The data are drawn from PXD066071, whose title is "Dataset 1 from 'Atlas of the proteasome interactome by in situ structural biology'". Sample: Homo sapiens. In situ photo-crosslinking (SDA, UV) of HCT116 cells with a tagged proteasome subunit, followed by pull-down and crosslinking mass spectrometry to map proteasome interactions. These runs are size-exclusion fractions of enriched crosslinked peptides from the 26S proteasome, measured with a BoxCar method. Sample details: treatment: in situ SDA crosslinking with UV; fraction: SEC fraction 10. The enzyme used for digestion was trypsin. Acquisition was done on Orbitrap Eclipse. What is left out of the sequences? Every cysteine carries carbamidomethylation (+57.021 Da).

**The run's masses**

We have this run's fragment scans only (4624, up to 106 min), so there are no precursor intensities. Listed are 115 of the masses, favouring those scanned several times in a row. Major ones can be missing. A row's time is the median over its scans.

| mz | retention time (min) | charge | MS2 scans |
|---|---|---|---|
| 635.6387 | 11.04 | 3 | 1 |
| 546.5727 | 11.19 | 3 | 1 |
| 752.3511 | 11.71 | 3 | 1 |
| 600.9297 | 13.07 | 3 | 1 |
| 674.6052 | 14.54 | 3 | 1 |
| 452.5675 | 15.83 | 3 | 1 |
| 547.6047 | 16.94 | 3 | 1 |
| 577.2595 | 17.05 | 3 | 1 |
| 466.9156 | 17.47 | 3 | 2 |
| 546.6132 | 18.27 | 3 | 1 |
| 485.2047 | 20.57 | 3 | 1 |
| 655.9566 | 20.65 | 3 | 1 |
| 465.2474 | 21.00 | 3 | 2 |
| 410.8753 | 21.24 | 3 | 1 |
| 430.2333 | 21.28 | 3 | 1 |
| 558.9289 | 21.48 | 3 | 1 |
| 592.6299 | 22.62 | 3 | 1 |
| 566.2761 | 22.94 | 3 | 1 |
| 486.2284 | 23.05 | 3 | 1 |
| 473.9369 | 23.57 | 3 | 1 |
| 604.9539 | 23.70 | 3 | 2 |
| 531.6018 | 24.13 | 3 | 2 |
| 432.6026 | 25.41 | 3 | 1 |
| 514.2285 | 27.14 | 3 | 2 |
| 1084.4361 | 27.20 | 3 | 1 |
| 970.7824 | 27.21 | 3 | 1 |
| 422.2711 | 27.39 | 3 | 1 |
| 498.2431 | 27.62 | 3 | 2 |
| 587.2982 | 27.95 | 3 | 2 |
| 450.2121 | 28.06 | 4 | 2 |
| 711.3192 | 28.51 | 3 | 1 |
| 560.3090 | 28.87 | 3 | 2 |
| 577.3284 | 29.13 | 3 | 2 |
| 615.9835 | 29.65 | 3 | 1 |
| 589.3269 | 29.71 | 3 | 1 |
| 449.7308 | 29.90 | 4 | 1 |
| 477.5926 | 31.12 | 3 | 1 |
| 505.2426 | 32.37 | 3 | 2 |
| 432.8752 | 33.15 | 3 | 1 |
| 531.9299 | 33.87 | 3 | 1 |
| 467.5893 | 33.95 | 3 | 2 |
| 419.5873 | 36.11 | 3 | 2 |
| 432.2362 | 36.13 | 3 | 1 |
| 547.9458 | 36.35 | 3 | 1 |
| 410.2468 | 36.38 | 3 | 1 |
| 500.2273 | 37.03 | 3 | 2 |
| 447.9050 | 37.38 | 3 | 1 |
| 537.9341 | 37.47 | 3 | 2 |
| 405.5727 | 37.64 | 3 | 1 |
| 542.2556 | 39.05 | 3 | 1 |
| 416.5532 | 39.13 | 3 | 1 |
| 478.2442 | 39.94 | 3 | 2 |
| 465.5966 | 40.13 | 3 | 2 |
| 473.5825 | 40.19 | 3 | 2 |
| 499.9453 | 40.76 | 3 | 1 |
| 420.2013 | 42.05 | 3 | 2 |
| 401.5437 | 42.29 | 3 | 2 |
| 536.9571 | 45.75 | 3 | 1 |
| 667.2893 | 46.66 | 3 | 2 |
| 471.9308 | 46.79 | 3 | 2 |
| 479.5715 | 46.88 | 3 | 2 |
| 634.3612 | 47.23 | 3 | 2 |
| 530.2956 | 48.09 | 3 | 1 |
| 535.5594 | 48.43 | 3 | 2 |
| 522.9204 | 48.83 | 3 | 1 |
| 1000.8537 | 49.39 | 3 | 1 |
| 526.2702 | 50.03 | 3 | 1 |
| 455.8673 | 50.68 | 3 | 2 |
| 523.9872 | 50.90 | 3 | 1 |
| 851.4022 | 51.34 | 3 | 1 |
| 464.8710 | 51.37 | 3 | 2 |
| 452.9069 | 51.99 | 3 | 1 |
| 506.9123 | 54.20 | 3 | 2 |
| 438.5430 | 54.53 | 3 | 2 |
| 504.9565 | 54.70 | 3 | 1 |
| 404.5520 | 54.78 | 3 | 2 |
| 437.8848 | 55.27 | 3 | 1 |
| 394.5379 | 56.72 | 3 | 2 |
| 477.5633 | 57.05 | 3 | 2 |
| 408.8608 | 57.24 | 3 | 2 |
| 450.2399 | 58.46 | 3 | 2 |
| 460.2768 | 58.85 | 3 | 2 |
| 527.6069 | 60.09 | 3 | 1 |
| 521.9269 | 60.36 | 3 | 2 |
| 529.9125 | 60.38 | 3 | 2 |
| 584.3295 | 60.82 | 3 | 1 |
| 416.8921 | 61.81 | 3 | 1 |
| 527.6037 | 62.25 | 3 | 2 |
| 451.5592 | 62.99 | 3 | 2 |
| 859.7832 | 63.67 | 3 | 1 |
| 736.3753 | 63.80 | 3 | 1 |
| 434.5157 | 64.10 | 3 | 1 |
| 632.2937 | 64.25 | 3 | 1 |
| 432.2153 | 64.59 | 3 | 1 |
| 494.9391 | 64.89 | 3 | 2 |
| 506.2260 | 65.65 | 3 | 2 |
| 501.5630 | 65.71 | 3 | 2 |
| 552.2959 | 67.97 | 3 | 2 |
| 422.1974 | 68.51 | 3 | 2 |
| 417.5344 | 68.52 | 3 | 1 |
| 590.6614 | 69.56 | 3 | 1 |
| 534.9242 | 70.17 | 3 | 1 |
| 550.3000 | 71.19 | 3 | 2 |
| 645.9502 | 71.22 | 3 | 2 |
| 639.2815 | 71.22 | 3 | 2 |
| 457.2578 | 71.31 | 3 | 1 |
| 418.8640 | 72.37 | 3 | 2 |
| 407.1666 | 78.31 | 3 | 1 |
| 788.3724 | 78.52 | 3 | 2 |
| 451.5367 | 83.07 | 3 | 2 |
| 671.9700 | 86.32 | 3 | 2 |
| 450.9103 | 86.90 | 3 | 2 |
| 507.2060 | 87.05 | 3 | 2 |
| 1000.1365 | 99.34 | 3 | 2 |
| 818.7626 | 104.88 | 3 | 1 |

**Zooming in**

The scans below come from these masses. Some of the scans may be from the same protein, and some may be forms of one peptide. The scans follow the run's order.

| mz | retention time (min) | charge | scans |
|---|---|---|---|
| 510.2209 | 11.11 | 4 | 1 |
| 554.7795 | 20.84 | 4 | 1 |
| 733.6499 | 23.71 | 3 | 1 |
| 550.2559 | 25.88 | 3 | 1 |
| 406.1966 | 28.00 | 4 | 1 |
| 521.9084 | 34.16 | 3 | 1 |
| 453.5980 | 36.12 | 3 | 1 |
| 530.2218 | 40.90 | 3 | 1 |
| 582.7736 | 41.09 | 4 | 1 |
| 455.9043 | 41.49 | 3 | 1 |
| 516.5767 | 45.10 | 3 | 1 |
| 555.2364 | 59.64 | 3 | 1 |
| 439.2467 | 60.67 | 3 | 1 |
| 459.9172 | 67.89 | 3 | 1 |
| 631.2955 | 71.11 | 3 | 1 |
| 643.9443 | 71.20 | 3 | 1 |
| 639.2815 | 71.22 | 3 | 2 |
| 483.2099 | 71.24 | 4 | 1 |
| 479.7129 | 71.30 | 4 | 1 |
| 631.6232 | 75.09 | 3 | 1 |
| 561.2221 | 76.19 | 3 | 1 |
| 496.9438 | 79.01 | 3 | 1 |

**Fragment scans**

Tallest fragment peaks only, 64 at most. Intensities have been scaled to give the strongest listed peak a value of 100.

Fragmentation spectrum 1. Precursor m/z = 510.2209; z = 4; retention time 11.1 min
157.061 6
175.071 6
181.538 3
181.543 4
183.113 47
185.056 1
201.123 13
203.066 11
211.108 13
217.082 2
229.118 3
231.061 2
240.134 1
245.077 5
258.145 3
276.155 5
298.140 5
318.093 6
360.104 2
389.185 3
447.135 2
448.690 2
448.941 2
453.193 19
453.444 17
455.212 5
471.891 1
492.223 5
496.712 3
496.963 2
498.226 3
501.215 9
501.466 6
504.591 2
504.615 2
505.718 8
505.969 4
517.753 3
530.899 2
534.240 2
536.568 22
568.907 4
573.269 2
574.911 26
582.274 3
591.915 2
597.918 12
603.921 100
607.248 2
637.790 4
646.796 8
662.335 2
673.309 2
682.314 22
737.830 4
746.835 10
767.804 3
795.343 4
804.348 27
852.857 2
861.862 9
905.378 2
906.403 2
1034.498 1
Peak labels: 276.155 [y2 +EK] | 534.240 [y4 +EE] | 662.335 [y5 +K] | 389.185 [y6(2+) +D] | 906.403 [y7 +E] | 1034.498 [y8 +K] | 517.753 [y8(2+)] | 582.274 [y9(2+) +E] | 646.796 [y10(2+) +E] | 682.314 [y11(2+) +A] | 455.212 [y11(3+)] | 746.835 [y12(2+) +E] | 498.226 [y12(3+)] | 804.348 [y13(2+) +D] | 536.568 [y13(3+)] | 861.862 [y14(2+) +D] | 574.911 [y14(3+)] | 905.378 [y15(2+) +S] | 603.921 [y15(3+)] | 453.193 [y15(4+)] | 229.118 [b2 +EV] | 258.145 [y2-H2O] | 573.269 [y9-H2O(2+)] | 637.790 [y10-H2O(2+)] | 673.309 [y11-H2O(2+)] | 737.830 [y12-H2O(2+)] | 795.343 [y13-H2O(2+)] | 852.857 [y14-H2O(2+)] | 211.108 [b2-H2O] | 298.140 [b3-H2O] | 201.123 [a2] | 505.718 [precursor-H2O(4+)] | 505.969 [precursor-NH3(4+)] | 175.071 [internal SD-CO] | 185.056 [internal SD-H2O] | 203.066 [internal SD] | 217.082 [internal DE-CO] | 231.061 [internal DD] | 245.077 [internal DE] | 318.093 [internal SDD] | 360.104 [internal DDE] | 447.135 [internal SDDE] | 453.444 [y15(4+) M+1]
Possible sequences:
- EVSDDEAEEKEDKEEEK (0.99)
Protein: Heat shock protein HSP 90-alpha (HSP90AA1, P07900)

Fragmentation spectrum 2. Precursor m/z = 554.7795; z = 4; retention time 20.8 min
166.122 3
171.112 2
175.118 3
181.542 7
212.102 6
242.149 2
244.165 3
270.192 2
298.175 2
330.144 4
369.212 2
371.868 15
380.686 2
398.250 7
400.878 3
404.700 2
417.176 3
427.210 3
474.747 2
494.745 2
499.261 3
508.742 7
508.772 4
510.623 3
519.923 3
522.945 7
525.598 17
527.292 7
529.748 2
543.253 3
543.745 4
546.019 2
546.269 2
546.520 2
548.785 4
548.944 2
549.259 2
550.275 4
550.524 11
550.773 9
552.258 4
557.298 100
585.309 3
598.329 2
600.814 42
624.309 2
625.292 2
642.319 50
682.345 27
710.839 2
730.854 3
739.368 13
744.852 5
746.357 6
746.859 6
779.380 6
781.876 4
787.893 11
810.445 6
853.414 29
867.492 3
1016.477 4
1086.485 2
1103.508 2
Peak labels: 175.118 [y1 +R] | 585.309 [y5] | 508.772 [y8(2+) +QRF] | 557.298 [y9(2+) +P] | 371.868 [y9(3+)] | 600.814 [y10(2+) +S] | 400.878 [y10(3+)] | 682.345 [y11(2+) +Y] | 787.893 [y13(2+) +PN] | 525.598 [y13(3+)] | 270.192 [b2 +RL] | 398.250 [b3 +Q] | 527.292 [b4 +E] | 642.319 [b5 +D] | 739.368 [b6 +P] | 853.414 [b7 +N] | 427.210 [b7(2+)] | 1016.477 [b8 +Y] | 508.742 [b8(2+)] | 1103.508 [b9 +S] | 552.258 [b9(2+)] | 548.785 [y9-NH3(2+)] | 730.854 [y12-NH3(2+)] | 779.380 [y13-NH3(2+)] | 624.309 [b5-H2O] | 625.292 [b5-NH3] | 1086.485 [b9-NH3] | 543.253 [b9-H2O(2+)] | 543.745 [b9-NH3(2+)] | 550.275 [precursor-H2O(4+)] | 550.524 [precursor-NH3(4+)] | 212.102 [internal PN] | 242.149 [internal LQ] | 550.773 [precursor-NH3(4+) M+1]
Possible sequences:
- RLQEDPNYSPQRFPNAQR (0.99)
Protein: Large proline-rich protein BAG6 (BAG6, P46379)

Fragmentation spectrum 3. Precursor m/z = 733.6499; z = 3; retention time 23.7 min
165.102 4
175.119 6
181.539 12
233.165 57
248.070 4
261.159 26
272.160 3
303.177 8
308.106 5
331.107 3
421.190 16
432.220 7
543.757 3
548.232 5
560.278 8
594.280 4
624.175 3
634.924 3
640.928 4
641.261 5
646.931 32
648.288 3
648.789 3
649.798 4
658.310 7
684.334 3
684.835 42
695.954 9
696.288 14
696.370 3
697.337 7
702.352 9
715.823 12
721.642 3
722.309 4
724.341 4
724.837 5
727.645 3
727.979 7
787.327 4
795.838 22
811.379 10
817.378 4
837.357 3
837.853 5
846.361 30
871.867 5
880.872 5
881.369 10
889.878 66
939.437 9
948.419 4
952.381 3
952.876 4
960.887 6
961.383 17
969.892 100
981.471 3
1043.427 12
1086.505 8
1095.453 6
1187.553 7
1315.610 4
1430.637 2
Peak labels: 175.119 [y1 +R] | 303.177 [y2 +Q] | 432.220 [y3 +E] | 560.278 [y4 +Q] | 697.337 [y5 +H] | 811.379 [y6 +N] | 939.437 [y7 +Q] | 1086.505 [y8 +F] | 543.757 [y8(2+)] | 1187.553 [y9 +T] | 594.280 [y9(2+)] | 1315.610 [y10 +Q] | 658.310 [y10(2+)] | 1430.637 [y11 +D] | 715.823 [y11(2+)] | 795.838 [y12(2+) +C] | 846.361 [y13(2+) +T] | 889.878 [y14(2+) +S] | 969.892 [y15(2+) +C] | 646.931 [y15(3+)] | 1043.427 [y16(2+) +F] | 695.954 [y16(3+)] | 261.159 [b2 +LF] | 421.190 [b3 +C] | 649.798 [y10-NH3(2+)] | 787.327 [y12-NH3(2+)] | 837.357 [y13-H2O(2+)] | 837.853 [y13-NH3(2+)] | 880.872 [y14-H2O(2+)] | 881.369 [y14-NH3(2+)] | 960.887 [y15-H2O(2+)] | 961.383 [y15-NH3(2+)] | 233.165 [a2] | 727.645 [precursor-H2O(3+)] | 727.979 [precursor-NH3(3+)] | 248.070 [internal CS] | 308.106 [internal FC] | 696.288 [y16(3+) M+1]
Possible sequences:
- LFCSTCDQTFQNHQEQR (0.99)
Protein: tRNA endonuclease ANKZF1 (ANKZF1, Q9H8Y5)

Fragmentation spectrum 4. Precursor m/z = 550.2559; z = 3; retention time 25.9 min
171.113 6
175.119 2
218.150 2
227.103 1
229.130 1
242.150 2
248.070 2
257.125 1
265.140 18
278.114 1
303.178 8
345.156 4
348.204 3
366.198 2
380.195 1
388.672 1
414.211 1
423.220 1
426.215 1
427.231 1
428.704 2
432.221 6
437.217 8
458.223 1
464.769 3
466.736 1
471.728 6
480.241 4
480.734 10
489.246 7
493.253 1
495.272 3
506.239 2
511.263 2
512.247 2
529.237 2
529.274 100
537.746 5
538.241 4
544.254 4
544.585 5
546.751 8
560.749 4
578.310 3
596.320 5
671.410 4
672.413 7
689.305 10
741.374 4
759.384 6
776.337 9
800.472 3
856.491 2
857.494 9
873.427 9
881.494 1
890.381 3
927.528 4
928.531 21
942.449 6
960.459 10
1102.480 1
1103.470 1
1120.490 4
Peak labels: 175.119 [y1 +R] | 303.178 [y3 +GA] | 432.221 [y4 +E] | 529.274 [y5 +P] | 265.140 [y5(2+)] | 689.305 [y6 +C] | 345.156 [y6(2+)] | 776.337 [y7 +S] | 388.672 [y7(2+)] | 890.381 [y8 +N] | 348.204 [b3 +PLH] | 495.272 [b4 +F] | 596.320 [b5 +T] | 759.384 [b6 +Y] | 380.195 [b6(2+)] | 873.427 [b7 +N] | 437.217 [b7(2+)] | 960.459 [b8 +S] | 480.734 [b8(2+)] | 1120.490 [b9 +C] | 560.749 [b9(2+)] | 229.130 [y2-NH3] | 414.211 [y4-H2O] | 511.263 [y5-H2O] | 512.247 [y5-NH3] | 578.310 [b5-H2O] | 741.374 [b6-H2O] | 428.704 [b7-NH3(2+)] | 942.449 [b8-H2O] | 471.728 [b8-H2O(2+)] | 1102.480 [b9-H2O] | 1103.470 [b9-NH3] | 544.254 [precursor-H2O(3+)] | 544.585 [precursor-NH3(3+)] | 227.103 [internal PE] | 248.070 [internal SC] | 278.114 [internal YN]
Possible sequences:
- PLHFTYNSCPEGAR (0.99)
Protein: Ubiquitin-protein ligase E3C (UBE3C, Q15386)

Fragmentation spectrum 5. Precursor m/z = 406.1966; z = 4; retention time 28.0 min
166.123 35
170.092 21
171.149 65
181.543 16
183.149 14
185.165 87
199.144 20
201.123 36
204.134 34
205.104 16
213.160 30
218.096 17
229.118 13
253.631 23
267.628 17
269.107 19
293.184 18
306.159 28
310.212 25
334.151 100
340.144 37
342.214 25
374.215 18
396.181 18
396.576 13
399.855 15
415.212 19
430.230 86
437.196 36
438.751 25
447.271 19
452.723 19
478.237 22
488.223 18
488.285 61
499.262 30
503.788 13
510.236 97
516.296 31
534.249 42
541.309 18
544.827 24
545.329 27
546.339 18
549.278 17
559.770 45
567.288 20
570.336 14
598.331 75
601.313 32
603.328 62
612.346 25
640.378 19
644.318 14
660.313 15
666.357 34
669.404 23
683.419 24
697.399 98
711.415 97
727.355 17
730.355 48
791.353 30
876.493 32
Peak labels: 415.212 [y3 +HMK] | 601.313 [y5 +SV] | 730.355 [y6 +E] | 488.223 [y8(2+) +NM] | 269.107 [b2 +MH] | 340.144 [b3 +A] | 437.196 [b4 +P] | 534.249 [b5 +P] | 267.628 [b5(2+)]
Possible sequences:
- MHAPPINMESVHMK (0.90)
Protein: Coatomer subunit delta (ARCN1, P48444)

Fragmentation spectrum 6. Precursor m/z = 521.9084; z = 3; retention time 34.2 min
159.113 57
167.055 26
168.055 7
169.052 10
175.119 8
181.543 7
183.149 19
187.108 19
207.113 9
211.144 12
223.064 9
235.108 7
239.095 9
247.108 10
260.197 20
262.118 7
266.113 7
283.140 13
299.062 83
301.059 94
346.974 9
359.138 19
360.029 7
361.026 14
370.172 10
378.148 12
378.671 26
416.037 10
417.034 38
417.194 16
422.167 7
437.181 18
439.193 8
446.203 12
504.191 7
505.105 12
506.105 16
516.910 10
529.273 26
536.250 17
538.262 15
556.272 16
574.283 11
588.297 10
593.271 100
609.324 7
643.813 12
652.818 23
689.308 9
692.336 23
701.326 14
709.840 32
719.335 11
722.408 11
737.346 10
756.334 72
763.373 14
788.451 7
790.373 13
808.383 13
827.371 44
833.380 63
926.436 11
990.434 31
Peak labels: 175.119 [y1 +R] | 437.181 [y3 +M[Oxidation]D] | 536.250 [y4 +V] | 593.271 [y5 +G] | 756.334 [y6 +Y] | 378.671 [y6(2+)] | 827.371 [y7 +A] | 990.434 [y8 +Y] | 689.308 [y13(2+)] | 187.108 [b2 +SV] | 574.283 [b7] | 737.346 [b8 +Y] | 808.383 [b9 +A] | 529.273 [y5-CH4SO] | 692.336 [y6-CH4SO] | 763.373 [y7-CH4SO] | 926.436 [y8-CH4SO] | 370.172 [b5-H2O] | 556.272 [b7-H2O] | 719.335 [b8-H2O] | 790.373 [b9-H2O] | 159.113 [a2]
Possible sequences:
- SVGSGSVYAYGVM[Oxidation]DR (0.99)
Protein: Proteasome subunit beta type-5 (PSMB5, P28074)

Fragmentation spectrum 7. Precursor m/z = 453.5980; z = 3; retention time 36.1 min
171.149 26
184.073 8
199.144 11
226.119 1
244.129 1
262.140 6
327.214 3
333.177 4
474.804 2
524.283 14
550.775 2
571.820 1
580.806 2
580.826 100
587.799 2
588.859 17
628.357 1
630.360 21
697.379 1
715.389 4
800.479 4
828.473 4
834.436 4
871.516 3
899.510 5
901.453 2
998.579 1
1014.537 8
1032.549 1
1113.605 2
Peak labels: no assignments
Possible sequences: none found

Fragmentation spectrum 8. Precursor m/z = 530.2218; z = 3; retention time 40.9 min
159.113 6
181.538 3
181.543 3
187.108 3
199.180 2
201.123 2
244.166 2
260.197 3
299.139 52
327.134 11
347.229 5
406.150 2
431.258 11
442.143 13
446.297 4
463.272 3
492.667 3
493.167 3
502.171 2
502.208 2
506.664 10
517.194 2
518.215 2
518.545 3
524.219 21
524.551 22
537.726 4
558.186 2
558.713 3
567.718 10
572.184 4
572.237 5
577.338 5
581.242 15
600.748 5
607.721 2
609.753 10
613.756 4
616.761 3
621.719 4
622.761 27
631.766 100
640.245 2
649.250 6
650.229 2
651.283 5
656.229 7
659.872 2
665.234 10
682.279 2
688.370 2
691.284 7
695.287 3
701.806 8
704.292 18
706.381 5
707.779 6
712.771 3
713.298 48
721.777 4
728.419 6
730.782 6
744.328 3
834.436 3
Peak labels: 260.197 [y2 +LK] | 347.229 [y3 +S] | 446.297 [y4 +V] | 577.338 [y5 +M] | 706.381 [y6 +E] | 502.208 [y9(2+) +SGD[Cation:Ca]] | 537.726 [y10(2+) +A] | 581.242 [y11(2+) +S] | 631.766 [y12(2+) +T] | 713.298 [y13(2+) +Y] | 327.134 [b2 +YY] | 688.370 [y6-H2O] | 572.237 [y11-H2O(2+)] | 622.761 [y12-H2O(2+)] | 704.292 [y13-H2O(2+)] | 299.139 [a2] | 524.219 [precursor-H2O(3+)] | 524.551 [precursor-NH3(3+)] | 159.113 [internal VS-CO] | 187.108 [internal VS] | 201.123 [internal SL]
Possible sequences:
- YYTSASGDEMVSLK, carrying a calcium ion in place of two protons (+37.947 Da) at an undetermined site (0.90)
Protein: Heat shock protein HSP 90-alpha (HSP90AA1, P07900)

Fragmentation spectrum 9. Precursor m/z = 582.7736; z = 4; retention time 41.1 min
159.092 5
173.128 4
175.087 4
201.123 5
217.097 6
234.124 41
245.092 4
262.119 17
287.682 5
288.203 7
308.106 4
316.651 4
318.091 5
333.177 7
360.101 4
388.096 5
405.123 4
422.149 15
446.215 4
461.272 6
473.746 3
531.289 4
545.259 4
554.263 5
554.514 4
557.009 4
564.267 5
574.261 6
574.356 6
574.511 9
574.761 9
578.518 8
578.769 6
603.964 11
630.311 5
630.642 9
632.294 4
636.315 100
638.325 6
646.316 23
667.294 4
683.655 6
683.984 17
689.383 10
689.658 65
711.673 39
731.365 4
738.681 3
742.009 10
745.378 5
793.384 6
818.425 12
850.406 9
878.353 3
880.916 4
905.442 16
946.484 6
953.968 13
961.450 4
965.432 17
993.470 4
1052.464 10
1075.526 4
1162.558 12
Peak labels: 333.177 [y3 +ADK] | 461.272 [y4 +K] | 574.356 [y5 +I] | 287.682 [y5(2+)] | 689.383 [y6 +D] | 818.425 [y7 +E] | 946.484 [y8 +Q] | 473.746 [y8(2+)] | 1075.526 [y9 +E] | 1162.558 [y10 +S] | 638.325 [y11(2+) +L] | 731.365 [y12(2+) +W] | 905.442 [y15(2+) +PNH] | 603.964 [y15(3+)] | 953.968 [y16(2+) +P] | 636.315 [y16(3+)] | 738.681 [y18(3+) +FC] | 554.263 [y18(4+)] | 262.119 [b2 +NF] | 422.149 [b3 +C] | 689.658 [b17(3+)] | 245.092 [b2-NH3] | 405.123 [b3-NH3] | 574.761 [b9-H2O(2+)] | 234.124 [a2] | 578.518 [precursor-NH3(4+)] | 173.128 [internal LS-CO] | 201.123 [internal LS] | 308.106 [internal FC] | 446.215 [internal PPNH] | 632.294 [internal PPNHW] | 745.378 [internal PPNHWL] | 159.092 [immonium W] | 554.514 [y18(4+) M+1] | 578.769 [precursor-NH3(4+) M+1]
Possible sequences:
- NFCPPNHWLSEQEDIKADK (0.99)
Protein: Ubiquitin-protein ligase E3C (UBE3C, Q15386)

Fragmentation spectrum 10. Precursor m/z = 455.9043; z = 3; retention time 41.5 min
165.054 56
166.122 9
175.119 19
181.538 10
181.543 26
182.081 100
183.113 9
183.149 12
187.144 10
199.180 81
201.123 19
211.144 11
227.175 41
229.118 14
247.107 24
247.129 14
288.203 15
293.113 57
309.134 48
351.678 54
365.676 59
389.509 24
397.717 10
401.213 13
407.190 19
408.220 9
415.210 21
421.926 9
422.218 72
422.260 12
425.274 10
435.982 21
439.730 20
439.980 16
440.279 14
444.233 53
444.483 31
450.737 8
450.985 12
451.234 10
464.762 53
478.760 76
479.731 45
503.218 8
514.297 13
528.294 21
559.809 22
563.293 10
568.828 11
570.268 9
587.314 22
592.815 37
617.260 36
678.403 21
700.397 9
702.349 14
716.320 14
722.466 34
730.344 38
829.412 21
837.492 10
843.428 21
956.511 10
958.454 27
Peak labels: 182.081 [y1 +Y] | 570.268 [y9(2+)] | 227.175 [b2 +LL] | 843.428 [b7] | 422.218 [b7(2+)] | 956.511 [b8 +I] | 478.760 [b8(2+)] | 528.294 [b9(2+) +V] | 592.815 [b10(2+) +E] | 293.113 [y2-H2O] | 199.180 [a2] | 503.218 [internal PHMH] | 617.260 [internal PHMHN] | 730.344 [internal PHMHNI]
Possible sequences:
- LLPHMHNIVEY (0.99)
Protein: Transportin-1 (TNPO1, Q92973)

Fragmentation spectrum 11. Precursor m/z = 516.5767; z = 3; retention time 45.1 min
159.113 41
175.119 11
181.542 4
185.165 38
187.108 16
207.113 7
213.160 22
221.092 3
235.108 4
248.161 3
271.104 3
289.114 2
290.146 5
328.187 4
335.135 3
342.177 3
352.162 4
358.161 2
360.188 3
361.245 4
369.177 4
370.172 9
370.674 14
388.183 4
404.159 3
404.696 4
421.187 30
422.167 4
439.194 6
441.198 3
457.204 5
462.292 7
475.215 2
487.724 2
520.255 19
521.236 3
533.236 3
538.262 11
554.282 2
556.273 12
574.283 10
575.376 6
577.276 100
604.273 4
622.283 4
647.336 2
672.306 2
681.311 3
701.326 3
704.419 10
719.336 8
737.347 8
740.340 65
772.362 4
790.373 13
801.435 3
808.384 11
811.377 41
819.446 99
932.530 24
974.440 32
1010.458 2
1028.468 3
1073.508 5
Against scan 6, the neutral mass is about 16.00 Da lighter. Shared peaks include that scan's b2, b7, b8, b9 and y1. Shifted by that mass, divided by the ion's charge: that scan's y3 to 421.187, y4 to 520.255, y5 to 577.276, y6 to 740.340, y6(2+) to 370.674.
Peak labels: 175.119 [y1 +R] | 290.146 [y2 +D] | 421.187 [y3 +M] | 520.255 [y4 +V] | 577.276 [y5 +G] | 740.340 [y6 +Y] | 370.674 [y6(2+)] | 811.377 [y7 +A] | 974.440 [y8 +Y] | 487.724 [y8(2+)] | 1073.508 [y9 +V] | 681.311 [y13(2+)] | 187.108 [b2 +SV] | 388.183 [b5 +GSG] | 475.215 [b6 +S] | 574.283 [b7 +V] | 737.347 [b8 +Y] | 808.384 [b9 +A] | 1028.468 [b11 +YG] | 404.159 [y3-NH3] | 672.306 [y13-H2O(2+)] | 370.172 [b5-H2O] | 457.204 [b6-H2O] | 556.273 [b7-H2O] | 719.336 [b8-H2O] | 790.373 [b9-H2O] | 1010.458 [b11-H2O] | 159.113 [a2] | 360.188 [a5] | 207.113 [internal YA-CO] | 221.092 [internal YG] | 235.108 [internal YA] | 289.114 [internal GSGS]
Possible sequences:
- SVGSGSVYAYGVMDR (0.99)
Protein: Proteasome subunit beta type-5 (PSMB5, P28074)

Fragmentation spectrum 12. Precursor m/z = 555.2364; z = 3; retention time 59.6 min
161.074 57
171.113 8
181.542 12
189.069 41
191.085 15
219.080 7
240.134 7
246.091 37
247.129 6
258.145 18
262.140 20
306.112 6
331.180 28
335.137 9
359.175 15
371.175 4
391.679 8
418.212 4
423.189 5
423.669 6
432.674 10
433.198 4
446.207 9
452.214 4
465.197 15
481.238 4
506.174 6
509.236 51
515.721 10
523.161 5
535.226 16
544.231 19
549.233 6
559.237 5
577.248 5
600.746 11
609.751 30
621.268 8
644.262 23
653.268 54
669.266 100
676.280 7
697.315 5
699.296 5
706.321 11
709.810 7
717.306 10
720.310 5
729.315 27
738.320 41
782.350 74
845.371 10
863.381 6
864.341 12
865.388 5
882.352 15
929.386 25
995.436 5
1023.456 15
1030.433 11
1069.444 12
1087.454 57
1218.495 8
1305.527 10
Peak labels: 262.140 [y2 +DK] | 452.214 [y3 +W[Trp->Kynurenin]] | 509.236 [y4 +G] | 669.266 [y5 +C] | 335.137 [y5(2+)] | 782.350 [y6 +I] | 391.679 [y6(2+)] | 929.386 [y7 +M[Oxidation]] | 465.197 [y7(2+)] | 1030.433 [y8 +T] | 515.721 [y8(2+)] | 1087.454 [y9 +G] | 544.231 [y9(2+)] | 1218.495 [y10 +M] | 609.751 [y10(2+)] | 1305.527 [y11 +S] | 653.268 [y11(2+)] | 709.810 [y12(2+) +L] | 738.320 [y13(2+) +G] | 189.069 [b2 +GM] | 246.091 [b3 +G] | 359.175 [b4 +L] | 446.207 [b5 +S] | 577.248 [b6 +M] | 882.352 [b9 +GTM[Oxidation]] | 995.436 [b10 +I] | 865.388 [y7-CH4SO] | 433.198 [y7-CH4SO(2+)] | 1023.456 [y9-CH4SO] | 1069.444 [y9-H2O] | 535.226 [y9-H2O(2+)] | 600.746 [y10-H2O(2+)] | 621.268 [y11-CH4SO(2+)] | 644.262 [y11-H2O(2+)] | 706.321 [y13-CH4SO(2+)] | 729.315 [y13-H2O(2+)] | 559.237 [b6-H2O] | 717.306 [b8-H2O] | 864.341 [b9-H2O] | 161.074 [a2] | 331.180 [a4] | 418.212 [a5] | 549.233 [precursor-H2O(3+)] | 171.113 [internal GL] | 191.085 [internal SM-CO] | 219.080 [internal SM] | 240.134 [internal GLS-H2O] | 258.145 [internal GLS] | 306.112 [internal GTM[Oxidation]] | 523.161 [internal CGW[Trp->Kynurenin]D]
Possible sequences:
- GMGLSMGTM[Oxidation]ICGW[Trp->Kynurenin]DK (0.90)
Protein: Proteasome subunit beta type-5 (PSMB5, P28074)

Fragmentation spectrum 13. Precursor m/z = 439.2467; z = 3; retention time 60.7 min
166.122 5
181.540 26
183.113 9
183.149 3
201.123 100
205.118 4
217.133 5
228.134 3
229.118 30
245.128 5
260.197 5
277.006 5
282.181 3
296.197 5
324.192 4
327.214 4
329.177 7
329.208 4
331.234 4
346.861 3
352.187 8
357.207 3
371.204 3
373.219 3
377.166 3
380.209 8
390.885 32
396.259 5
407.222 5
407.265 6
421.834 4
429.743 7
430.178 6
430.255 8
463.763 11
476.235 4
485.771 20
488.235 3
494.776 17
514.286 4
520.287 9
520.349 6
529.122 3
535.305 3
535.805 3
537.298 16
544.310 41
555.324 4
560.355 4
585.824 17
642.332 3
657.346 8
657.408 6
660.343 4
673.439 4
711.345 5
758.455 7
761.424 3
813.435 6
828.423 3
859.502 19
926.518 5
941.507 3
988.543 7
Peak labels: 260.197 [y2 +LK] | 407.265 [y3 +F] | 520.349 [y4 +L] | 657.408 [y5 +H] | 329.208 [y5(2+)] | 758.455 [y6 +T] | 859.502 [y7 +T] | 430.255 [y7(2+)] | 988.543 [y8 +E] | 494.776 [y8(2+)] | 544.310 [y9(2+) +V] | 229.118 [b2 +DL] | 485.771 [y8-H2O(2+)] | 535.305 [y9-H2O(2+)] | 201.123 [a2] | 535.805 [y9-H2O(2+) M+1]
Possible sequences:
- DLVETTHLFLK (0.99)
Protein: Protein timeless homolog (TIMELESS, Q9UNS1)

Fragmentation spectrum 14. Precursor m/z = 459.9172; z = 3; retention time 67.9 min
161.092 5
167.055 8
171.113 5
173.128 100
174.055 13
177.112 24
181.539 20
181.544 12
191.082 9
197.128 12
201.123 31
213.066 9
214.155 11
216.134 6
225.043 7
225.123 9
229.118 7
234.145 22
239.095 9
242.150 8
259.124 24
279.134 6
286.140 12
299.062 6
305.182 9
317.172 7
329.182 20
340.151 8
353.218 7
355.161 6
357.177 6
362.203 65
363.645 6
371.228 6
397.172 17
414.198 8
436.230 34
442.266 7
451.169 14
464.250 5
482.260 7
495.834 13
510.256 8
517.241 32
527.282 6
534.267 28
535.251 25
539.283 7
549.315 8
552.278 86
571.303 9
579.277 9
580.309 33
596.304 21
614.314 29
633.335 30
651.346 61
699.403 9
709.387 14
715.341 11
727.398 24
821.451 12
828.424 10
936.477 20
Peak labels: 234.145 [y2 +SK] | 305.182 [y3 +A] | 362.203 [y4 +G] | 552.278 [y5 +W[Trp->Kynurenin]] | 651.346 [y6 +V] | 821.451 [y8 +GL] | 936.477 [y9 +D] | 201.123 [b2 +SI] | 329.182 [b3 +Q] | 442.266 [b4 +L] | 614.314 [b6 +DG] | 727.398 [b7 +L] | 216.134 [y2-H2O] | 534.267 [y5-H2O] | 535.251 [y5-NH3] | 633.335 [y6-H2O] | 317.172 [y6-H2O(2+)] | 580.309 [y11-H2O(2+)] | 539.283 [b5-H2O] | 596.304 [b6-H2O] | 709.387 [b7-H2O] | 173.128 [a2] | 699.403 [a7] | 171.113 [internal GL] | 214.155 [internal IQ-CO] | 229.118 [internal LD] | 242.150 [internal IQ] | 286.140 [internal LDG] | 357.177 [internal QLD] | 414.198 [internal QLDG]
Possible sequences:
- SIQLDGLVW[Trp->Kynurenin]GASK (0.90)
Protein: Elongation factor 1-delta (EEF1D, P29692)

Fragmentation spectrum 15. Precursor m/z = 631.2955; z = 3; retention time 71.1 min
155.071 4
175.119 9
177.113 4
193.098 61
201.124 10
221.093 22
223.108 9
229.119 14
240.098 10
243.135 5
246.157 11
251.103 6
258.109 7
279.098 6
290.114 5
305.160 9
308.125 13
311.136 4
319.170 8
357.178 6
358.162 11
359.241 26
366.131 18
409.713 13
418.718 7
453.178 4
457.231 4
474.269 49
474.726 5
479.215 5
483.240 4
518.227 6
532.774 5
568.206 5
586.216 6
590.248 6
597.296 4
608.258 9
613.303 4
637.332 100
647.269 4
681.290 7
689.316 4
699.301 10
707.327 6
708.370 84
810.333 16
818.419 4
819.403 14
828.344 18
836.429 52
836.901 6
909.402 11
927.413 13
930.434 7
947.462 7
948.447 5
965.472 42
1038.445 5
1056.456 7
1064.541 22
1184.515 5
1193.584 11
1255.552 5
Peak labels: 175.119 [y1 +R] | 246.157 [y2 +A] | 359.241 [y3 +L] | 474.269 [y4 +D] | 637.332 [y5 +Y] | 319.170 [y5(2+)] | 708.370 [y6 +A] | 836.429 [y7 +Q] | 418.718 [y7(2+)] | 965.472 [y8 +E] | 483.240 [y8(2+)] | 1064.541 [y9 +V] | 532.774 [y9(2+)] | 1193.584 [y10 +E] | 597.296 [y10(2+)] | 221.093 [b2 +GY] | 308.125 [b3 +S] | 586.216 [b5 +YD] | 699.301 [b6 +L] | 828.344 [b7 +E] | 927.413 [b8 +V] | 1056.456 [b9 +E] | 1184.515 [b10 +Q] | 1255.552 [b11 +A] | 818.419 [y7-H2O] | 819.403 [y7-NH3] | 409.713 [y7-H2O(2+)] | 947.462 [y8-H2O] | 948.447 [y8-NH3] | 474.726 [y8-NH3(2+)] | 290.114 [b3-H2O] | 453.178 [b4-H2O] | 568.206 [b5-H2O] | 681.290 [b6-H2O] | 810.333 [b7-H2O] | 909.402 [b8-H2O] | 1038.445 [b9-H2O] | 193.098 [a2] | 201.124 [internal DL-CO] | 223.108 [internal YS-CO] | 229.119 [internal DL] | 240.098 [internal EQ-H2O] | 243.135 [internal LE] | 251.103 [internal YS] | 258.109 [internal EQ] | 279.098 [internal YD] | 357.178 [internal VEQ] | 358.162 [internal DLE] | 366.131 [internal SYD] | 457.231 [internal DLEV] | 479.215 [internal SYDL]
Possible sequences:
- GYSYDLEVEQAYDLAR (0.99)
Protein: Proteasome subunit beta type-5 (PSMB5, P28074)

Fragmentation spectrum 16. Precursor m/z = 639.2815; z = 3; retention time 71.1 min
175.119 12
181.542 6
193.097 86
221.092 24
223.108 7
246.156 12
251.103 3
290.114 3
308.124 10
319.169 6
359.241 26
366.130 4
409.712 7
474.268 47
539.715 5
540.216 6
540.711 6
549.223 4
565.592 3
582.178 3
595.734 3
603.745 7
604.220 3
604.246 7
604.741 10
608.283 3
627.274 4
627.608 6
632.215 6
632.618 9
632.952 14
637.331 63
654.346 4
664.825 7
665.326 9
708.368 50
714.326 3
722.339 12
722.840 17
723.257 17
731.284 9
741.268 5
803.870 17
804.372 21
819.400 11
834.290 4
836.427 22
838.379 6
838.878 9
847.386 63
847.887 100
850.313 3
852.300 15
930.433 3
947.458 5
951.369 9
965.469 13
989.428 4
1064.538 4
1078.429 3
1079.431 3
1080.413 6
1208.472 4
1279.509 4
Against scan 15, this peptide measures about 23.96 Da heavier. The peaks in common include that scan's y3, y4, y5, y5(2+), y6, y7, y8 and y9. Moved by the same mass: scan 15's b7 to 852.300, b8 to 951.369, b9 to 1080.413, b10 to 1208.472, b11 to 1279.509.
Peak labels: 175.119 [y1 +R] | 246.156 [y2 +A] | 359.241 [y3 +L] | 474.268 [y4 +D] | 637.331 [y5 +Y] | 319.169 [y5(2+)] | 708.368 [y6 +A] | 836.427 [y7 +Q] | 965.469 [y8 +E] | 1064.538 [y9 +V] | 221.092 [b2 +GY] | 308.124 [b3 +S] | 852.300 [b7] | 951.369 [b8 +V] | 1080.413 [b9 +E] | 1208.472 [b10 +Q] | 1279.509 [b11 +A] | 819.400 [y7-NH3] | 409.712 [y7-H2O(2+)] | 947.458 [y8-H2O] | 714.326 [y12-H2O(2+)] | 290.114 [b3-H2O] | 834.290 [b7-H2O] | 193.097 [a2] | 223.108 [internal YS-CO] | 251.103 [internal YS] | 366.130 [internal SYD]
Possible sequences:
- GYSYDLEVEQAYDLAR with an aluminium ion in place of three protons (+23.958 Da) (unlocalised) (0.90)
Protein: Proteasome subunit beta type-5 (PSMB5, P28074)

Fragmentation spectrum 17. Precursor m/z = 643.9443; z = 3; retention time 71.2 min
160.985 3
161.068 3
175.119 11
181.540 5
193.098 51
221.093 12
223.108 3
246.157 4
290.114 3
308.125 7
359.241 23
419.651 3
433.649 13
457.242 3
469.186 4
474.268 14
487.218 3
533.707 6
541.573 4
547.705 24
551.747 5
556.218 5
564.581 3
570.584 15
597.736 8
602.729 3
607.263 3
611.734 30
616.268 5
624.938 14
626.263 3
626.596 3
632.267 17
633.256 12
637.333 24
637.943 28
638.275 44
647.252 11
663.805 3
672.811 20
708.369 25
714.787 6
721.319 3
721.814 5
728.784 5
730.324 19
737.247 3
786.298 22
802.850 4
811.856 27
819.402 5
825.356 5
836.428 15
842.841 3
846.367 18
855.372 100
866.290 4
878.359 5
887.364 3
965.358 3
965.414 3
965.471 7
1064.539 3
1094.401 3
Against scan 15, this peptide measures about 37.95 Da heavier. Shared peaks include scan 15's y2, y3, y4, y5, y6, y7, y8 and y9. Moved by the same mass, divided by the ion's charge: that scan's b7 to 866.290, b8 to 965.358, b9 to 1094.401, y10(2+) to 616.268.
Peak labels: 175.119 [y1 +R] | 246.157 [y2 +A] | 359.241 [y3 +L] | 474.268 [y4 +D] | 637.333 [y5 +Y] | 708.369 [y6 +A] | 836.428 [y7 +Q] | 965.471 [y8 +E] | 1064.539 [y9 +V] | 616.268 [y10(2+) +E[Cation:Ca]] | 672.811 [y11(2+) +L] | 730.324 [y12(2+) +D] | 811.856 [y13(2+) +Y] | 541.573 [y13(3+)] | 855.372 [y14(2+) +S] | 570.584 [y14(3+)] | 624.938 [y15(3+) +Y] | 221.093 [b2 +GY] | 308.125 [b3 +S] | 866.290 [b7] | 965.358 [b8 +V] | 1094.401 [b9 +E] | 457.242 [y4-NH3] | 819.402 [y7-NH3] | 607.263 [y10-H2O(2+)] | 663.805 [y11-H2O(2+)] | 721.319 [y12-H2O(2+)] | 721.814 [y12-NH3(2+)] | 802.850 [y13-H2O(2+)] | 846.367 [y14-H2O(2+)] | 290.114 [b3-H2O] | 193.098 [a2] | 637.943 [precursor-H2O(3+)] | 638.275 [precursor-NH3(3+)] | 965.414 [precursor(2+)]
Possible sequences:
- GYSYDLEVEQAYDLAR, carrying a calcium ion in place of two protons (+37.947 Da) at an undetermined site (0.90)
Protein: Proteasome subunit beta type-5 (PSMB5, P28074)

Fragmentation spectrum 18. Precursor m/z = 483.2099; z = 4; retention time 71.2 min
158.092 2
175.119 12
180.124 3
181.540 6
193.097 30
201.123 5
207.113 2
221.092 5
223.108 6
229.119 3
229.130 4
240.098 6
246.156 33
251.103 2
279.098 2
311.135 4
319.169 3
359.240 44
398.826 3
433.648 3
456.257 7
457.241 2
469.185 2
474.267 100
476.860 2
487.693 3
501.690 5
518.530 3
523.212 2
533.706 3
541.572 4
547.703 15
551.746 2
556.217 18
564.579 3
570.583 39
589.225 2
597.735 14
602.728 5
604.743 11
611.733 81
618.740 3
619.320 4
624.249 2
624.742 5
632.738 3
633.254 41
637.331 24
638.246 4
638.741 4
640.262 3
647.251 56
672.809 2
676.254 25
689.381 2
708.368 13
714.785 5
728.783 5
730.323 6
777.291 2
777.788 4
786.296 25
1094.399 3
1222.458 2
The same neutral mass as scan 17, at another charge and at about the same time. Recurring here: scan 17's y1, y2, y3, y4, y5, y6, y11(2+) and y12(2+).
Peak labels: 175.119 [y1 +R] | 246.156 [y2 +A] | 359.240 [y3 +L] | 180.124 [y3(2+)] | 474.267 [y4 +D] | 637.331 [y5 +Y] | 319.169 [y5(2+)] | 708.368 [y6 +A] | 672.809 [y11(2+)] | 730.323 [y12(2+) +D] | 221.092 [b2 +GY] | 1094.399 [b9] | 1222.458 [b10 +Q] | 158.092 [y1-NH3] | 229.130 [y2-NH3] | 456.257 [y4-H2O] | 457.241 [y4-NH3] | 619.320 [y5-H2O] | 193.097 [a2] | 201.123 [internal DL-CO] | 223.108 [internal YS-CO] | 229.119 [internal DL] | 251.103 [internal YS] | 279.098 [internal YD]
Possible sequences:
- GYSYDLEVEQAYDLAR plus a calcium ion in place of two protons (+37.947 Da), site not determined (0.90)
Protein: Proteasome subunit beta type-5 (PSMB5, P28074)

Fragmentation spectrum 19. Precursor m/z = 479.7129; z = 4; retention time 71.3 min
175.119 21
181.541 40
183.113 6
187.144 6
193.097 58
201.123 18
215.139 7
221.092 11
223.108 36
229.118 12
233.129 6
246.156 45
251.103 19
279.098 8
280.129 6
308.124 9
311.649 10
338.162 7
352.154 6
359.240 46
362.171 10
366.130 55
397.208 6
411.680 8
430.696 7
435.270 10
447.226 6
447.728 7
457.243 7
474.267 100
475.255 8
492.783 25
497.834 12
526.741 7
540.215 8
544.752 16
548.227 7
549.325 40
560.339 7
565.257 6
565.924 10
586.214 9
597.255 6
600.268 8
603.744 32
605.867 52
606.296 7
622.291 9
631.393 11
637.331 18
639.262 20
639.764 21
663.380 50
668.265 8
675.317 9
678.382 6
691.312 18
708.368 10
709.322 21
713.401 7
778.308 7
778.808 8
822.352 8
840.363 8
The same neutral mass as scan 16, at another charge and at about the same time. A modification may sit on another residue here, which would move the fragments between the two sites. The peaks in common include that scan's b2, b3, y1, y2, y3, y4, y5 and y6.
Peak labels: 175.119 [y1 +R] | 246.156 [y2 +A] | 359.240 [y3 +L] | 474.267 [y4 +D] | 637.331 [y5 +Y] | 708.368 [y6 +A] | 544.752 [y9(2+) +VE[Cation:Al]Q] | 221.092 [b2 +GY] | 308.124 [b3 +S] | 586.214 [b5 +YD] | 457.243 [y4-NH3] | 600.268 [y10-H2O(2+)] | 193.097 [a2] | 280.129 [a3] | 366.130 [internal SYD]
Possible sequences:
- GYSYDLEVEQAYDLAR plus an aluminium ion in place of three protons (+23.958 Da), site not determined (0.90)
Protein: Proteasome subunit beta type-5 (PSMB5, P28074)

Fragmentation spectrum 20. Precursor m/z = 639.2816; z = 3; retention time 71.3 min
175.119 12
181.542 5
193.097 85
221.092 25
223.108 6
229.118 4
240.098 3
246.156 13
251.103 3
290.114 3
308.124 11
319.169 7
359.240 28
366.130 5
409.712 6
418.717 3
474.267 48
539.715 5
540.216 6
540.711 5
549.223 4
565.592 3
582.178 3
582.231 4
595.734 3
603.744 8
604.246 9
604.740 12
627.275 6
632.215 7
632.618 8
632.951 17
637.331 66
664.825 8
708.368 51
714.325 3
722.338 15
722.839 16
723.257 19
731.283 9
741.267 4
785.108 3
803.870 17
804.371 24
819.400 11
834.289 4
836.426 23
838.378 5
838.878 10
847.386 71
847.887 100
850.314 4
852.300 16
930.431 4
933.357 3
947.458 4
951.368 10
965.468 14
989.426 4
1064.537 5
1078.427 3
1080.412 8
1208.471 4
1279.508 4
The same precursor as scan 16 and at about the same time. The peaks in common include scan 16's y3, y4, y5, y5(2+), y6, y7, y8 and y9.
Peak labels: 175.119 [y1 +R] | 246.156 [y2 +A] | 359.240 [y3 +L] | 474.267 [y4 +D] | 637.331 [y5 +Y] | 319.169 [y5(2+)] | 708.368 [y6 +A] | 836.426 [y7 +Q] | 418.717 [y7(2+)] | 965.468 [y8 +E] | 1064.537 [y9 +V] | 221.092 [b2 +GY] | 308.124 [b3 +S] | 852.300 [b7] | 951.368 [b8 +V] | 1080.412 [b9 +E] | 1208.471 [b10 +Q] | 1279.508 [b11 +A] | 819.400 [y7-NH3] | 409.712 [y7-H2O(2+)] | 947.458 [y8-H2O] | 714.325 [y12-H2O(2+)] | 290.114 [b3-H2O] | 834.289 [b7-H2O] | 933.357 [b8-H2O] | 193.097 [a2] | 223.108 [internal YS-CO] | 229.118 [internal DL] | 251.103 [internal YS] | 366.130 [internal SYD]
Possible sequences:
- GYSYDLEVEQAYDLAR, carrying an aluminium ion in place of three protons (+23.958 Da) at an undetermined site (0.90)
Protein: Proteasome subunit beta type-5 (PSMB5, P28074)

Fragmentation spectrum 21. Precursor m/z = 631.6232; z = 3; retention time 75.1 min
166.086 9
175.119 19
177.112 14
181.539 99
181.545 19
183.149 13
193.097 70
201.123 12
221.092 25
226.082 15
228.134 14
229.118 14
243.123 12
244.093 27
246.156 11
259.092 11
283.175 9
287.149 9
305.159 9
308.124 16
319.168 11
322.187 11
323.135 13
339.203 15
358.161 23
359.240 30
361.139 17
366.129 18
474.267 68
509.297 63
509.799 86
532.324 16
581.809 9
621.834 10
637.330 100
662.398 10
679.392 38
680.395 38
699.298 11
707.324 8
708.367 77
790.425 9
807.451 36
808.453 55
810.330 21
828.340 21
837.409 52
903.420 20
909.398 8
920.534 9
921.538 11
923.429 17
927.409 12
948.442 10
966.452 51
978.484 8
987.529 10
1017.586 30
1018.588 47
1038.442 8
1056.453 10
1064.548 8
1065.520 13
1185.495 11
Against scan 15, this peptide measures about 0.98 Da heavier. Shared peaks include that scan's b9, y1, y2, y3, y4, y5, y5(2+) and y6. Shifted by that mass: scan 15's b10 to 1185.495, y7 to 837.409, y8 to 966.452, y9 to 1065.520.
Peak labels: 175.119 [y1 +R] | 246.156 [y2 +A] | 359.240 [y3 +L] | 474.267 [y4 +D] | 637.330 [y5 +Y] | 319.168 [y5(2+)] | 708.367 [y6 +A] | 837.409 [y7 +Q[Deamidated]] | 966.452 [y8 +E] | 1065.520 [y9 +V] | 221.092 [b2 +GY] | 308.124 [b3 +S] | 699.298 [b6 +YDL] | 828.340 [b7 +E] | 927.409 [b8 +V] | 1056.453 [b9 +E] | 1185.495 [b10 +Q[Deamidated]] | 948.442 [y8-H2O] | 810.330 [b7-H2O] | 909.398 [b8-H2O] | 1038.442 [b9-H2O] | 193.097 [a2] | 201.123 [internal DL-CO] | 229.118 [internal DL] | 259.092 [internal EQ[Deamidated]] | 358.161 [internal DLE] | 366.129 [internal SYD]
Possible sequences:
- GYSYDLEVEQ[Deamidated]AYDLAR (0.99)
Protein: Proteasome subunit beta type-5 (PSMB5, P28074)

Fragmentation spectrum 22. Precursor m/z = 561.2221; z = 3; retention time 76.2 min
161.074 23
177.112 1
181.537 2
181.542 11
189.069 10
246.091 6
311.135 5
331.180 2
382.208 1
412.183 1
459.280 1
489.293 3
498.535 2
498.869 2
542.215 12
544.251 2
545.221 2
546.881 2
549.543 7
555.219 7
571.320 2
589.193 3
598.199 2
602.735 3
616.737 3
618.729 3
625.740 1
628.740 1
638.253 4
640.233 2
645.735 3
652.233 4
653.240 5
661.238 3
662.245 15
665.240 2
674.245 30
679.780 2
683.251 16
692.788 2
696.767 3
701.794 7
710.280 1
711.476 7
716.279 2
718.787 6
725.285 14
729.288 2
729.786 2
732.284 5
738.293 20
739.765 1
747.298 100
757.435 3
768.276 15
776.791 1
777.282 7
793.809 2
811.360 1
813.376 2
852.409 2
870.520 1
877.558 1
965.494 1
Peak labels: no assignments
Possible sequences: no reliable match

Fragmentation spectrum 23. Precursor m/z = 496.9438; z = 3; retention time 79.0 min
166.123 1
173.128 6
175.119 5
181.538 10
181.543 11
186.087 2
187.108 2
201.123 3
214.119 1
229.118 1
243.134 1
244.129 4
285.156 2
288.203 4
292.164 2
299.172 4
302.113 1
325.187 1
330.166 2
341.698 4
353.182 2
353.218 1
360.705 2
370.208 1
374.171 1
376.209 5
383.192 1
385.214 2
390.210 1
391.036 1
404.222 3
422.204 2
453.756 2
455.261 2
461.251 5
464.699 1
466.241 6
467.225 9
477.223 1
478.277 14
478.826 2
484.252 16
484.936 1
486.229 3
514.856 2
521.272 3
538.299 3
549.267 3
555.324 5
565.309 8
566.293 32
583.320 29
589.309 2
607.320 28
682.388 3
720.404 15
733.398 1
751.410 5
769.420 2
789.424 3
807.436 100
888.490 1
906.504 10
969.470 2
Peak labels: 175.119 [y1 +R] | 288.203 [y2 +L] | 478.277 [y3 +W[Trp->Kynurenin]] | 607.320 [y4 +E] | 720.404 [y5 +L] | 360.705 [y5(2+)] | 807.436 [y6 +S] | 404.222 [y6(2+)] | 906.504 [y7 +V] | 453.756 [y7(2+)] | 186.087 [b2 +QG] | 299.172 [b3 +L] | 370.208 [b4 +A] | 484.252 [b5 +N] | 583.320 [b6 +V] | 682.388 [b7 +V] | 769.420 [b8 +S] | 461.251 [y3-NH3] | 589.309 [y4-H2O] | 789.424 [y6-H2O] | 888.490 [y7-H2O] | 353.182 [b4-NH3] | 466.241 [b5-H2O] | 467.225 [b5-NH3] | 565.309 [b6-H2O] | 566.293 [b6-NH3] | 751.410 [b8-H2O] | 555.324 [a6] | 173.128 [internal SL-CO] | 187.108 [internal VS] | 201.123 [internal SL] | 214.119 [internal NV] | 243.134 [internal LE] | 285.156 [internal ANV] | 330.166 [internal SLE]
Possible sequences:
- QGLANVVSLEW[Trp->Kynurenin]LR (0.90)
Protein: Ubiquitin-protein ligase E3C (UBE3C, Q15386)

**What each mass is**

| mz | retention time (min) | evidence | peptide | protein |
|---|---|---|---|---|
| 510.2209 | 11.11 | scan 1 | EVSDDEAEEKEDKEEEK | HSP90AA1 |
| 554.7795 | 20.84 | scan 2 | RLQEDPNYSPQRFPNAQR | BAG6 |
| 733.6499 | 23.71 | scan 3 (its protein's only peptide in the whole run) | LFCSTCDQTFQNHQEQR | ANKZF1 (rests on one peptide) |
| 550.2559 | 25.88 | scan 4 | PLHFTYNSCPEGAR | UBE3C |
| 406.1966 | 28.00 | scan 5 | MHAPPINMESVHMK | ARCN1 |
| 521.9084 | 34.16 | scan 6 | SVGSGSVYAYGVM[Oxidation]DR | PSMB5 |
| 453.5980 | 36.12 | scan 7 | unknown | - |
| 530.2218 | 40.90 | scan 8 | YYTSASGDEMVSLK with a calcium ion in place of two protons (+37.947 Da) (unlocalised) | HSP90AA1 |
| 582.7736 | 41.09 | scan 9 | NFCPPNHWLSEQEDIKADK | UBE3C |
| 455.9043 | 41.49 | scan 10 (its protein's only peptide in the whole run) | LLPHMHNIVEY | TNPO1 (rests on one peptide) |
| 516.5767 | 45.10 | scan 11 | SVGSGSVYAYGVMDR | PSMB5 |
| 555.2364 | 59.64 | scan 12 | GMGLSMGTM[Oxidation]ICGW[Trp->Kynurenin]DK | PSMB5 |
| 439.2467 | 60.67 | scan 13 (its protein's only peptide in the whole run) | DLVETTHLFLK | TIMELESS (rests on one peptide) |
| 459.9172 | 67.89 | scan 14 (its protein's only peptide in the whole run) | SIQLDGLVW[Trp->Kynurenin]GASK | EEF1D (rests on one peptide) |
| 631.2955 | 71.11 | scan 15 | GYSYDLEVEQAYDLAR | PSMB5 |
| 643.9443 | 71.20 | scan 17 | GYSYDLEVEQAYDLAR with a calcium ion in place of two protons (+37.947 Da); the site is not settled | PSMB5 |
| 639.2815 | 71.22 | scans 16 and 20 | GYSYDLEVEQAYDLAR and an aluminium ion in place of three protons (+23.958 Da), position not fixed by the fragments | PSMB5 |
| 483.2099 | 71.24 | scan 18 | GYSYDLEVEQAYDLAR, carrying a calcium ion in place of two protons (+37.947 Da) at an undetermined site | PSMB5 |
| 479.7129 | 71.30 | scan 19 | GYSYDLEVEQAYDLAR with an aluminium ion in place of three protons (+23.958 Da); the site is not settled | PSMB5 |
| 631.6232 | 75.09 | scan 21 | GYSYDLEVEQ[Deamidated]AYDLAR | PSMB5 |
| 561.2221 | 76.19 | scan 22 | unknown | - |
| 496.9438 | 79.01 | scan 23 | QGLANVVSLEW[Trp->Kynurenin]LR | UBE3C |

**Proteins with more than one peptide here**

- Scans 1 and 8: 2 peptides of Heat shock protein HSP 90-alpha (HSP90AA1, P07900). These scans cover residues 229-245 and 465-478 of its 732 residues.
- Scans 4, 9 and 23: 3 peptides of Ubiquitin-protein ligase E3C (UBE3C, Q15386). These scans cover residues 244-257, 620-638 and 941-953 of its 1083 residues.
- Scans 6, 11, 12, 15, 16, 17, 18, 19, 20 and 21: 3 peptides of Proteasome subunit beta type-5 (PSMB5, P28074). These scans cover residues 151-165 and 186-216 of its 263 residues.